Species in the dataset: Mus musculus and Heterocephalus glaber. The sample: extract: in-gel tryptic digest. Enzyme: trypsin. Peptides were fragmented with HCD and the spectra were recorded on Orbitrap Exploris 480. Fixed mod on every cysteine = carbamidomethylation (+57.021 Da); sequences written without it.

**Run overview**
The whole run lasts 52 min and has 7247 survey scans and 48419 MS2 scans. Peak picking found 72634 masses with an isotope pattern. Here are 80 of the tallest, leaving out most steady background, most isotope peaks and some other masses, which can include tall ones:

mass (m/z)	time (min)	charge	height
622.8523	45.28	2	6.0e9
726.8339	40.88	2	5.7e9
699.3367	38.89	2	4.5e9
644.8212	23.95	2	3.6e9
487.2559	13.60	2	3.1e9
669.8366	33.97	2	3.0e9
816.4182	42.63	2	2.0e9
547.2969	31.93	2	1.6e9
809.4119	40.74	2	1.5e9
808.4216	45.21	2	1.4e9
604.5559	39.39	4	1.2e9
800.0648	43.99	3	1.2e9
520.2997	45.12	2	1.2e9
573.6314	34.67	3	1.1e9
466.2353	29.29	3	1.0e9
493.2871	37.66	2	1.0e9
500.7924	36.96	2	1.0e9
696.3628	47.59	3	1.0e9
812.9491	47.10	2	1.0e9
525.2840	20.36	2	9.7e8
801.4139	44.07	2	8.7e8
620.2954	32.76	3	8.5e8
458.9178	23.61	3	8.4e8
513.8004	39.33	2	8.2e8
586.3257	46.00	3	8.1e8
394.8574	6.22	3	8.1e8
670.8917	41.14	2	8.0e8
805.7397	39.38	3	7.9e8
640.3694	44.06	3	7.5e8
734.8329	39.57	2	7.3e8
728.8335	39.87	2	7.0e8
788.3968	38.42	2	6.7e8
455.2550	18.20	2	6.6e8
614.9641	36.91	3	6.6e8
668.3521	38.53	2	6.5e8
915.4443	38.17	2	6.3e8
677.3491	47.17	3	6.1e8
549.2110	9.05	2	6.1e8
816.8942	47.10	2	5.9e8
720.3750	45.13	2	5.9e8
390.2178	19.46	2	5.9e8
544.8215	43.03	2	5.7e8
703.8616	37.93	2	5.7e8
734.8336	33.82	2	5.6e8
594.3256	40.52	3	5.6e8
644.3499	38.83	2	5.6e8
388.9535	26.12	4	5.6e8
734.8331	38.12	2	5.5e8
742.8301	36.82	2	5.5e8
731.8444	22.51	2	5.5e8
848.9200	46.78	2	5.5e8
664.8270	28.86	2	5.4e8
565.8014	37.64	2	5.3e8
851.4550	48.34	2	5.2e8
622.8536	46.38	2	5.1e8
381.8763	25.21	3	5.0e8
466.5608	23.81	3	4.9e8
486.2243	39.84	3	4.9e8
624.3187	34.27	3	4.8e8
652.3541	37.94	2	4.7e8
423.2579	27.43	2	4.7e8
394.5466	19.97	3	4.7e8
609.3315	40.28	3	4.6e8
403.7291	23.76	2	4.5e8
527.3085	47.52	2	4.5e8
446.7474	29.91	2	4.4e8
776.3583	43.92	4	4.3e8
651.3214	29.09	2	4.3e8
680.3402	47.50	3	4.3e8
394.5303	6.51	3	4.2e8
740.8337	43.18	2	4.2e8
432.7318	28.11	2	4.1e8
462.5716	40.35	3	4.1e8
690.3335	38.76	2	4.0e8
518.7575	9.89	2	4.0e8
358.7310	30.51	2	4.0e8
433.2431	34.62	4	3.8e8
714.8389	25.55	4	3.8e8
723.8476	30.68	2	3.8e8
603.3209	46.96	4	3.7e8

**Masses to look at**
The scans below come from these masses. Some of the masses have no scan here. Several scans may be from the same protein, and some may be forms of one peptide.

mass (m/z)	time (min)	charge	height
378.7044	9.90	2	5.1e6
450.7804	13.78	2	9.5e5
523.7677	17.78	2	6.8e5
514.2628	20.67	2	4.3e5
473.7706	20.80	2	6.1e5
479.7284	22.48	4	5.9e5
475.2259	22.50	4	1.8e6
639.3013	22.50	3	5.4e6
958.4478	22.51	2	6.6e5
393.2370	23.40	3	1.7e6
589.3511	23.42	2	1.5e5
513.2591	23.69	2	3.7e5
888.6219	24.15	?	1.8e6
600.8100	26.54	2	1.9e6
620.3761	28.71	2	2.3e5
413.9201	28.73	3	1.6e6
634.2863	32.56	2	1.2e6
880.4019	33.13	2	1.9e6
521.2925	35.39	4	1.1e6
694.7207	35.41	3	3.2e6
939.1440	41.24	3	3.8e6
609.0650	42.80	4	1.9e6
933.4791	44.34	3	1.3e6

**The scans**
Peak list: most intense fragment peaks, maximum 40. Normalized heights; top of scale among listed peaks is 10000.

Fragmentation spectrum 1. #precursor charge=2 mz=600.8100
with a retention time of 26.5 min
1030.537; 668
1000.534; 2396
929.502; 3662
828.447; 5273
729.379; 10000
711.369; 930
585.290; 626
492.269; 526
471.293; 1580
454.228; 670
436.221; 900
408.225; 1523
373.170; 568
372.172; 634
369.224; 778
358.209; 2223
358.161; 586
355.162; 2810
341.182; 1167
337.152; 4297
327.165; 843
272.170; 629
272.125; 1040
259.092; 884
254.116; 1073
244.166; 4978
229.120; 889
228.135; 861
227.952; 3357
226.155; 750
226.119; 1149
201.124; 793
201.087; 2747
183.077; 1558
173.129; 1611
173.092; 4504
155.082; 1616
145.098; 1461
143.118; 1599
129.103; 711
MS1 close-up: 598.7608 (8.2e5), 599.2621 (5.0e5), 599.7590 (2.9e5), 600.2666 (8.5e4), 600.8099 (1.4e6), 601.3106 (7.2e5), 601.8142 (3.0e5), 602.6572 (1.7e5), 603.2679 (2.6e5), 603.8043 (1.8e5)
Possible sequences:
1. EAATVEELNPK (high, 99%)
Interpreted peaks: y1-H2O 129.103, a2 173.092, internal TV-CO 173.129, b2-H2O 183.077, b2 201.087, internal TV 201.124, y2-H2O 226.155, internal LN 228.135, internal VE 229.120, y2 244.166, b3-H2O 254.116, internal EE 259.092, b3 272.125, y3-NH3 341.182, b4-H2O 355.162, internal VEE 358.161, y3 358.209, b4 373.170, b5-H2O 454.228, y4 471.293, y6-H2O 711.369, y6 729.379, y7 828.447, y8 929.502, y9 1000.534

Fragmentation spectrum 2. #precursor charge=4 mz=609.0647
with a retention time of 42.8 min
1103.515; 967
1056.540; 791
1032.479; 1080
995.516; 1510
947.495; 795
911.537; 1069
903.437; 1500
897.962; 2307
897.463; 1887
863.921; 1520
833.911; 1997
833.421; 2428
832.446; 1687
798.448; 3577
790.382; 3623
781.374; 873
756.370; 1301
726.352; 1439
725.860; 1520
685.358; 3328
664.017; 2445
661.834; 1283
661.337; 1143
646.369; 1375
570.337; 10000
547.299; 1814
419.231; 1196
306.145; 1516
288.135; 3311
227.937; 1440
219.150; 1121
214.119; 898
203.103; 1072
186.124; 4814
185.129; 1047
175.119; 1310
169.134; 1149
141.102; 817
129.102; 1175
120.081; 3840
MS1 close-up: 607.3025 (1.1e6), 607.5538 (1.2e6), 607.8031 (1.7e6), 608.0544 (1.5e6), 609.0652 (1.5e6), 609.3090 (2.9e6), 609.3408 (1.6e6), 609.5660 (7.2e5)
Possible sequences:
1. NVTEPVKTLEEHSHWVWSVR (high, 99%)
Interpreted peaks: y1 175.119, a2 186.124, b2 214.119, y4 547.299, y5 646.369, y10++ 661.834, y16+++ 664.017, y11++ 726.352, y6 832.446, y13++ 833.421, y14++ 897.463, y14++ 13C 897.962, y16++ 995.516, y8 1056.540

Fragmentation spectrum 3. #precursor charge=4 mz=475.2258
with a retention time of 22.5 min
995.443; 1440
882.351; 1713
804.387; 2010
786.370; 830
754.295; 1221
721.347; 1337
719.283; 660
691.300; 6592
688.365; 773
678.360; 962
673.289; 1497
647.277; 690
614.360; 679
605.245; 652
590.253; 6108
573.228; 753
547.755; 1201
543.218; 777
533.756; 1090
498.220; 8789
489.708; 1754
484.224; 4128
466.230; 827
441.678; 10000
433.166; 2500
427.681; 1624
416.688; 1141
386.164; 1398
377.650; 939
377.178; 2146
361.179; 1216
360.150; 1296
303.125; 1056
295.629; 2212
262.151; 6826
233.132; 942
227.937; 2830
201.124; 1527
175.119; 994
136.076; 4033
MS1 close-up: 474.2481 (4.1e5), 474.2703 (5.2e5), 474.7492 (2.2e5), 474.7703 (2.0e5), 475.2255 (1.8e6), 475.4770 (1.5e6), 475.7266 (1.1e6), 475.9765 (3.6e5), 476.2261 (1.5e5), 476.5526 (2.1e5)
Possible sequences:
1. YNHSHDQLVLTGSS(-18.01)DSR (low, 45%)
2. YNHSHDQLVLTGS(-18.01)SDSR (low, 45%)
Interpreted peaks, assuming the first: Imm-Y 136.076, y1 175.119, y2 262.151, y6++ 295.629, y3-NH3 360.150, y3 377.178, b6++ 377.650, b7-NH3++ 433.166, b7++ 441.678, y13+++ 466.230, b8-NH3++ 489.708, b8++ 498.220, b9++ 547.755, y6-NH3 573.228, y6 590.253, y7-H2O 673.289, y7 691.300, b6 754.295, y8-H2O 786.370, y8 804.387, b7 882.351, b8 995.443

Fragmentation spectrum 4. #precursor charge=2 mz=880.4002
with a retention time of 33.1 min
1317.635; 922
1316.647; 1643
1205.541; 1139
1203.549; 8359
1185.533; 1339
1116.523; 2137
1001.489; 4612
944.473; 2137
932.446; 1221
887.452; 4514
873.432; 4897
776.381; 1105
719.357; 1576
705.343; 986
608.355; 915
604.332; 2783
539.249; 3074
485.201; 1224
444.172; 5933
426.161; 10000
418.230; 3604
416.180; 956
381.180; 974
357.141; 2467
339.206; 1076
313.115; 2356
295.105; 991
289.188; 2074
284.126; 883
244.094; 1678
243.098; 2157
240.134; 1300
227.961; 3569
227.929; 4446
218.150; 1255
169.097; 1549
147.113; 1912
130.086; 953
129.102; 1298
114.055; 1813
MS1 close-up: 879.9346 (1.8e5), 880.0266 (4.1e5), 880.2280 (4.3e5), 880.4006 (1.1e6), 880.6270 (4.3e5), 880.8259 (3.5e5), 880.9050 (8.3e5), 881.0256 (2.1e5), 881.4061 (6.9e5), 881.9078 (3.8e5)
Possible sequences:
1. (+42.01)-AENSLSDGGPADSVEAAK (high, 99%)
Interpreted peaks: b1 114.055, y1-H2O 129.102, y1-NH3 130.086, y1 147.113, internal PA 169.097, y2 218.150, b2 243.098, internal EN 244.094, internal PAD 284.126, y3 289.188, b3 357.141, a4 416.180, y4 418.230, b4-H2O 426.161, b4 444.172, b5-H2O 539.249, y6 604.332, y7 719.357, y9 887.452, y10 944.473, y11 1001.489, y12 1116.523, y13-H2O 1185.533, y13 1203.549, y14 1316.647

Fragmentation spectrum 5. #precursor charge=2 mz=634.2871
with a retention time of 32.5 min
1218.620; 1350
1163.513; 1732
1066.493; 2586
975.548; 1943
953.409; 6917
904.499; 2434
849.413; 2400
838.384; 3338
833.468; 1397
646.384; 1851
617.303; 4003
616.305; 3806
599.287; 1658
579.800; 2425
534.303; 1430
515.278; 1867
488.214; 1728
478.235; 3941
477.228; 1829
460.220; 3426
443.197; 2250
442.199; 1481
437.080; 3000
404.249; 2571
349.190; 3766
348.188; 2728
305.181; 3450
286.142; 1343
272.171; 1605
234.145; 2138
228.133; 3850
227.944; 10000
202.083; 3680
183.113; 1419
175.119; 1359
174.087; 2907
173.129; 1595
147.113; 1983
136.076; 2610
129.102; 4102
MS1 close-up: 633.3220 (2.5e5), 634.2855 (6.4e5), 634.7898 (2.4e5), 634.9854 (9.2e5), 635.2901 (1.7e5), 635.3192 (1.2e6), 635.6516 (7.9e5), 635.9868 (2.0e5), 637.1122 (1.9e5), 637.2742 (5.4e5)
Possible sequences: no reliable match

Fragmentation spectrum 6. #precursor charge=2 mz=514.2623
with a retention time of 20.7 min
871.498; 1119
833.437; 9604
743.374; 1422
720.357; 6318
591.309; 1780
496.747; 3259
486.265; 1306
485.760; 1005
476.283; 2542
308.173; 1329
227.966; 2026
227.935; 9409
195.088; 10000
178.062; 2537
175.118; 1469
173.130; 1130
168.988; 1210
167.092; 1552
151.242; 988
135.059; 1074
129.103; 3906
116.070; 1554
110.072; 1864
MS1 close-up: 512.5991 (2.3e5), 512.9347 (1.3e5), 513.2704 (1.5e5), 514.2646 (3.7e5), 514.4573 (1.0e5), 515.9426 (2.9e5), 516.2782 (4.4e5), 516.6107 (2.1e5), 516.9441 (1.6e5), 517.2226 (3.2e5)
Possible sequences:
1. GHLEDLTSR (high, 99%)
Interpreted peaks: Imm-H 110.072, a2 167.092, y1 175.118, b2 195.088, b3 308.173, y4 476.283, y8++ 485.760, y5 591.309, y6 720.357, y7 833.437

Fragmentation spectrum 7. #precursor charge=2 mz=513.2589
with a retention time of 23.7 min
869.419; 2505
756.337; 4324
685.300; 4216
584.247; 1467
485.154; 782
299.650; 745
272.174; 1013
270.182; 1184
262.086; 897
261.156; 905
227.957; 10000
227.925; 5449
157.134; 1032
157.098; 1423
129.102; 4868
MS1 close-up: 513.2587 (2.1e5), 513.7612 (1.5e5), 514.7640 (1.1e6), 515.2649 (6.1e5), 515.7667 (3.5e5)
Possible sequences:
1. GVLATCYNK (high, 99%)
Interpreted peaks: a2 129.102, b2 157.098, y2 261.156, internal TC 262.086, b3 270.182, y4 584.247, y5 685.300, y6 756.337, y7 869.419

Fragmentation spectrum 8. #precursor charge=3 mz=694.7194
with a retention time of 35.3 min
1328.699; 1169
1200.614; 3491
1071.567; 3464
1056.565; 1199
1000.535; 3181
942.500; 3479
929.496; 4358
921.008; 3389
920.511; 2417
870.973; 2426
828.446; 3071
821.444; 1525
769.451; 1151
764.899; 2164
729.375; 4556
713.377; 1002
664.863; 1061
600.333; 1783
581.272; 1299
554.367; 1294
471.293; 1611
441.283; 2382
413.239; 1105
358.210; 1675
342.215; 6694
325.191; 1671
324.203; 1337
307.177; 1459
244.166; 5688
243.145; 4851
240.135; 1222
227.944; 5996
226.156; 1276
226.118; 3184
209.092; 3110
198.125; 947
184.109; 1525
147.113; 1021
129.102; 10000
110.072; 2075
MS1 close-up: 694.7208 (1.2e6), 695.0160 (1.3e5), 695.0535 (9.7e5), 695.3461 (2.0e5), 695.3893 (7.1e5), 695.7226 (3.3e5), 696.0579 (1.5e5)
Against scan 1, this peptide measures about 881.53 Da heavier. Recurring here: that scan's y2, y3, y4, y6, y7, y8 and y9.
Possible sequences:
1. NKVVIAEKEAATVEELNPK (high, 99%)
Interpreted peaks: y1-H2O 129.102, y1 147.113, b2-NH3 226.118, y2-H2O 226.156, b2 243.145, y2 244.166, b3-H2O 324.203, b3-NH3 325.191, b3 342.215, y3 358.210, internal VIAE 413.239, b4 441.283, y4 471.293, b5 554.367, y5 600.333, y12++ 664.863, y6 729.375, y14++ 764.899, y15++ 821.444, y7 828.446, y16++ 870.973, y17++ 920.511, y17++ 13C 921.008, y8 929.496, y9 1000.535, y10 1071.567, y11 1200.614, y12 1328.699

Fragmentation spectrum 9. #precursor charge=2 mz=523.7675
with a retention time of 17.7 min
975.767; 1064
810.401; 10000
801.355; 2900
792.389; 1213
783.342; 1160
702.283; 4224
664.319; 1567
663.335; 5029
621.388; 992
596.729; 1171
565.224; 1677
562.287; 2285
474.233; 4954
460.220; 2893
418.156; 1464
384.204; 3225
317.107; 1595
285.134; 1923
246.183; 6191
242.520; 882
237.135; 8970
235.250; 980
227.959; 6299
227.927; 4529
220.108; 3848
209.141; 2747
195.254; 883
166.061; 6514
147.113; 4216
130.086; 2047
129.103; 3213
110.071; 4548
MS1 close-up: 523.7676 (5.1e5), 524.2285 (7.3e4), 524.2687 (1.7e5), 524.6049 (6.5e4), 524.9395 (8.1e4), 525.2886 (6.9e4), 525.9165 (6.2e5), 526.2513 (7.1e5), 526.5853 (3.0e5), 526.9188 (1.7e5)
Possible sequences:
1. VHFTSNDVK (high, 99%)
Interpreted peaks: Imm-H 110.071, y1-H2O 129.103, y1-NH3 130.086, y1 147.113, a2 209.141, b2 237.135, y2 246.183, internal HF 285.134, internal SND 317.107, b3 384.204, internal TSND 418.156, y8++ 474.233, y5 562.287, y6 663.335, b7-H2O 783.342, y7-H2O 792.389, b7 801.355, y7 810.401

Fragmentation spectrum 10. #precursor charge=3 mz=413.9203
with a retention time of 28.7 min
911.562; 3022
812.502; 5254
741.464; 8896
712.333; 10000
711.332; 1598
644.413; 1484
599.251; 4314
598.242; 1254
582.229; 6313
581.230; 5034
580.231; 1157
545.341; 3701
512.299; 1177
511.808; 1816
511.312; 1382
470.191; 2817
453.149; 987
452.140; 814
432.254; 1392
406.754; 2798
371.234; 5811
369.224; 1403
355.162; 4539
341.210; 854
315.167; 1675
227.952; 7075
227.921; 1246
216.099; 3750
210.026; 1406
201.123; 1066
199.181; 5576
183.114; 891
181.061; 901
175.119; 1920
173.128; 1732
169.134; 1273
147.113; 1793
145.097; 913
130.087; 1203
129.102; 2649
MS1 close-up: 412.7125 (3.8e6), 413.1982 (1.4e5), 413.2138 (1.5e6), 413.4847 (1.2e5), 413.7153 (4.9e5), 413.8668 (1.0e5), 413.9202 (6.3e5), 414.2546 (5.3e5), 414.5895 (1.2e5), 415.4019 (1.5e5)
Possible sequences:
1. LSQVAPVLKER (high, 99%)
Interpreted peaks: a2 173.128, y1 175.119, b2-H2O 183.114, b2 201.123, internal SQV 315.167, y6++ 371.234, y7++ 406.754, y3 432.254, y9-H2O++ 511.312, y9-NH3++ 511.808, y4 545.341, y5 644.413, y6 741.464, y7 812.502, y8 911.562

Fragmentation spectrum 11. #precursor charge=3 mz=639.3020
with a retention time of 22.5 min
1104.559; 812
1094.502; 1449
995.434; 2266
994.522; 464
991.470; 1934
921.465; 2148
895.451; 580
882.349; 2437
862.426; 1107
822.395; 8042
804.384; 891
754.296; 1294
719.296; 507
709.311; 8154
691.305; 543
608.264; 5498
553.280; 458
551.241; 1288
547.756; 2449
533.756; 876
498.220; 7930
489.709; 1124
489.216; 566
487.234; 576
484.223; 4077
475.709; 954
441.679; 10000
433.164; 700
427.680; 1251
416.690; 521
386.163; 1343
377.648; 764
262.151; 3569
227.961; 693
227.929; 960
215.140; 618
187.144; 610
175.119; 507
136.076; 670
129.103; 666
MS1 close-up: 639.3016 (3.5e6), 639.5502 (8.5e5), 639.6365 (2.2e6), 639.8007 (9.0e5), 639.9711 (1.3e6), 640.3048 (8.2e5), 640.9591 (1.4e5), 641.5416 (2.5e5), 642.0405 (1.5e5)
Possible sequences:
1. YNHSHDQLVLTGSSDSR (high, 99%)
Interpreted peaks: Imm-Y 136.076, y1 175.119, internal LT-CO 187.144, internal LT 215.140, y2 262.151, b6++ 377.648, b7-NH3++ 433.164, b7++ 441.679, b8-H2O++ 489.216, b8-NH3++ 489.709, b8++ 498.220, b9++ 547.756, y5 551.241, y6 608.264, y7-H2O 691.305, y7 709.311, b6 754.296, y8-H2O 804.384, y8 822.395, b7 882.349, y9 921.465, b8 995.434, b9 1094.502

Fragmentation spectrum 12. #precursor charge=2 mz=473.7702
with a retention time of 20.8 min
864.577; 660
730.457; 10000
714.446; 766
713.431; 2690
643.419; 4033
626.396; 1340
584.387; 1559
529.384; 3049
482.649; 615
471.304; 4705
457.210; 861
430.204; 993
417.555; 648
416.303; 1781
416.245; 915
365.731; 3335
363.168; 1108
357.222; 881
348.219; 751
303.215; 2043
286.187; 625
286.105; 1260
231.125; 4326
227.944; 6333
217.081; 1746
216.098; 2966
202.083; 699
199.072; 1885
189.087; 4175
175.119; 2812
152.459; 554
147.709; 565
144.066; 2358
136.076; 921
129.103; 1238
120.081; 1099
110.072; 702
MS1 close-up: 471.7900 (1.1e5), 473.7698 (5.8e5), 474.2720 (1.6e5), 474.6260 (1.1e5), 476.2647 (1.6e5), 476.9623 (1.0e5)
Possible sequences:
1. DTSNLLKR (high, 99%)
Interpreted peaks: y1 175.119, a2 189.087, b2-H2O 199.072, internal SN 202.083, b2 217.081, b3-H2O 286.105, y2-NH3 286.187, y2 303.215, y6-NH3++ 357.222, y6++ 365.731, y3 416.303, y4 529.384, y5-NH3 626.396, y5 643.419, y6-NH3 713.431, y6 730.457

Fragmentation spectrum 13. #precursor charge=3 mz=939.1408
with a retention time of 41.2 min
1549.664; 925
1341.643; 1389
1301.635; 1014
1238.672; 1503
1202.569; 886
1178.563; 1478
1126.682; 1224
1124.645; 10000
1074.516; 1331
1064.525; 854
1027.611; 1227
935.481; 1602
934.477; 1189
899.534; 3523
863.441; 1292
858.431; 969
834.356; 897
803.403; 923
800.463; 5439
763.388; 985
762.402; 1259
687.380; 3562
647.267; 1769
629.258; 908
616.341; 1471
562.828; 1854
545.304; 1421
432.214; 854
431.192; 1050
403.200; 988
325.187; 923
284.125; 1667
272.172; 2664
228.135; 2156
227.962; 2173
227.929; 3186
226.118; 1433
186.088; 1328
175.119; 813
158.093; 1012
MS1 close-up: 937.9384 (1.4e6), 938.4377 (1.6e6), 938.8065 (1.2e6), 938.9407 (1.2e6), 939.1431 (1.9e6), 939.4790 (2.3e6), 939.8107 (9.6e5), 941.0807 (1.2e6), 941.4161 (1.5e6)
Possible sequences:
1. NASNTEKLTDQVM(+15.99)QNPQVLAALQER as its M+1 isotope (high, 98%)
Interpreted peaks: a2 158.093, y1 175.119, b2 186.088, internal PQ 226.118, internal QV 228.135, internal PQV 325.187, y4 545.304, y10++ 562.828, y5 616.341, y6 687.380, y7 800.463, b8 858.431, y8 899.534, b19++ 1064.525, b10 1074.516, y10 1124.645, b11 1202.569, b12 1301.635

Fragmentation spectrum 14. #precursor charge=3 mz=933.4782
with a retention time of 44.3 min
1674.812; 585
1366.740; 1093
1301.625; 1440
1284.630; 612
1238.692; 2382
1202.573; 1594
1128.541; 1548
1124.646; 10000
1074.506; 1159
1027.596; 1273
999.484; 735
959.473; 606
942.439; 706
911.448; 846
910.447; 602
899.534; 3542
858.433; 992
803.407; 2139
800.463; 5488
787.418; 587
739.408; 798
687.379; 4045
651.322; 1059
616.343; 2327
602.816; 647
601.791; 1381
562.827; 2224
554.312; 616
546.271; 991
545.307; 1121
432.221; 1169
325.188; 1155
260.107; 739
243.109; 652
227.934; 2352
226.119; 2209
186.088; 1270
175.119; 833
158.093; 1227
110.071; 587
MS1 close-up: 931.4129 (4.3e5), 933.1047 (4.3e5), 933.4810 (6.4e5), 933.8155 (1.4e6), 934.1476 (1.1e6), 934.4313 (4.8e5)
Possible sequences:
1. NASNTEKLTDQVMQNPQVLAALQER (high, 99%)
Interpreted peaks: a2 158.093, y1 175.119, b2 186.088, internal PQ 226.119, internal QN 243.109, internal MQ 260.107, internal PQV 325.188, y3 432.221, y4 545.307, y10-NH3++ 554.312, y10++ 562.827, b11++ 601.791, y5 616.343, b12++ 651.322, y6 687.379, y7 800.463, b8 858.433, y8 899.534, b9 959.473, y9 1027.596, b10 1074.506, y10 1124.646, b11 1202.573, y11 1238.692, b12 1301.625, y12 1366.740

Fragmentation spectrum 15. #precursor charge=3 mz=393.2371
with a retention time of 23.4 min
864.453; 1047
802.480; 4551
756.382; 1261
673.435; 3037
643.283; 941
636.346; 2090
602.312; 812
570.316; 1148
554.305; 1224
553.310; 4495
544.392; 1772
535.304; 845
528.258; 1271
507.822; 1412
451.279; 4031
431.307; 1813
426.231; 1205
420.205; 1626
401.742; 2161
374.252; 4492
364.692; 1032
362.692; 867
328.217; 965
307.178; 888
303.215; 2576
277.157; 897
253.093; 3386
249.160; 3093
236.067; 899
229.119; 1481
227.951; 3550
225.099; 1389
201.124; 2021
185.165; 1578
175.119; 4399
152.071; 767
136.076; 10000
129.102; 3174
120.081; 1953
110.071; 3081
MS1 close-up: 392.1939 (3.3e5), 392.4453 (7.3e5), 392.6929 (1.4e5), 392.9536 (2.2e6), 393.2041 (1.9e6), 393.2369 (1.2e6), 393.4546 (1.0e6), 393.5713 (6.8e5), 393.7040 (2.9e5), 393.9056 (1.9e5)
Possible sequences:
1. YLVEEIKKR (high, 99%)
Interpreted peaks: Imm-Y 136.076, y1 175.119, internal VE-CO 201.124, internal VE 229.119, a2 249.160, b2 277.157, y2 303.215, y5-H2O++ 328.217, y6++ 401.742, y3 431.307, y7++ 451.279, y8++ 507.822, y4 544.392, y5 673.435, y6 802.480

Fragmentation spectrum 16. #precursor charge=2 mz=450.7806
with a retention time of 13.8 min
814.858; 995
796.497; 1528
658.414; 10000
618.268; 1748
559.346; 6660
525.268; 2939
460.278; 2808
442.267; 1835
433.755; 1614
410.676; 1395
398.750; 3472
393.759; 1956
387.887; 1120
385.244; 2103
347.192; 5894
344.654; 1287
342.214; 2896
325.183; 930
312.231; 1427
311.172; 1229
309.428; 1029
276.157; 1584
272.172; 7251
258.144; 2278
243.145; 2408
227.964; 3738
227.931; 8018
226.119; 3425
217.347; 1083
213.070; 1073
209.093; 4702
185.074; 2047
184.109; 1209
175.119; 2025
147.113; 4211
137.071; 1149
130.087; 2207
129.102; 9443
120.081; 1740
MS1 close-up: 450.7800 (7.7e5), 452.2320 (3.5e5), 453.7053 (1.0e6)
Against scan 8, the neutral mass is about 1181.59 Da lighter. The peaks in common include scan 8's b2, b3 and y1.
Possible sequences:
1. NKVVIAEK (high, 99%)
Interpreted peaks: y1-H2O 129.102, y1-NH3 130.087, y1 147.113, b2-NH3 226.119, b2 243.145, y2-H2O 258.144, y2 276.157, internal VVI 312.231, b3 342.214, y3 347.192, y7-NH3++ 385.244, y7++ 393.759, p-NH3++ 442.267, y4 460.278, y5 559.346, y6 658.414

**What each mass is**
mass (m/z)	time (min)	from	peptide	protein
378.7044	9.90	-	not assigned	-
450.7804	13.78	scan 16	NKVVIAEK	Nap1l4
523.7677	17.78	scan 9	VHFTSNDVK	Cxadr
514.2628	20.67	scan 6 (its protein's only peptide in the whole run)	GHLEDLTSR	ATP6AP1 (rests on one peptide)
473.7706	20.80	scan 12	DTSNLLKR	Csad
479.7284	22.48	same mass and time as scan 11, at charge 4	YNHSHDQLVLTGSSDSR	Eipr1
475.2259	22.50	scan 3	YNHSHDQLVLTGSS(-18.01)DSR (site uncertain)	Eipr1
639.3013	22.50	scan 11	YNHSHDQLVLTGSSDSR	Eipr1
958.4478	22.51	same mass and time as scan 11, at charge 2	YNHSHDQLVLTGSSDSR	Eipr1
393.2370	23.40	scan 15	YLVEEIKKR	Csad
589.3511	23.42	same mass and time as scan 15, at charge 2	YLVEEIKKR	Csad
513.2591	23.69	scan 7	GVLATCYNK	Eipr1
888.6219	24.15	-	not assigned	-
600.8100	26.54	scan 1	EAATVEELNPK	Nap1l4
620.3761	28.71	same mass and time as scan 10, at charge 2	LSQVAPVLKER	Csad
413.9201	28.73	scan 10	LSQVAPVLKER	Csad
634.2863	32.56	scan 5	not assigned	-
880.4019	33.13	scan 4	(+42.01)-AENSLSDGGPADSVEAAK	Nap1l4
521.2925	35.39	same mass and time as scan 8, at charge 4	NKVVIAEKEAATVEELNPK	Nap1l4
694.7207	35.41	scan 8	NKVVIAEKEAATVEELNPK	Nap1l4
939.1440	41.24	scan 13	NASNTEKLTDQVM(+15.99)QNPQVLAALQER as its M+1 isotope	Nap1l4
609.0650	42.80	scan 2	NVTEPVKTLEEHSHWVWSVR	Eipr1
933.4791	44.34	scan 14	NASNTEKLTDQVMQNPQVLAALQER	Nap1l4

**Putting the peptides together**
- Scans 1, 4, 8, 13, 14 and 16: 5 peptides of Nucleosome assembly protein 1-like 4 (Nap1l4, Q78ZA7, Mus musculus). These scans cover residues 2-44 and 139-157 of its 375 residues.
- Scans 2, 3, 7 and 11: 3 peptides of EARP and GARP complex-interacting protein 1 (Eipr1, Q8K0G5, Mus musculus). These scans cover residues 78-86 and 260-296 of its 386 residues.
- Scans 10, 12 and 15: 3 peptides of Cysteine sulfinic acid decarboxylase (Csad, Q9DBE0, Mus musculus). These scans cover residues 320-327, 390-398 and 434-444 of its 493 residues.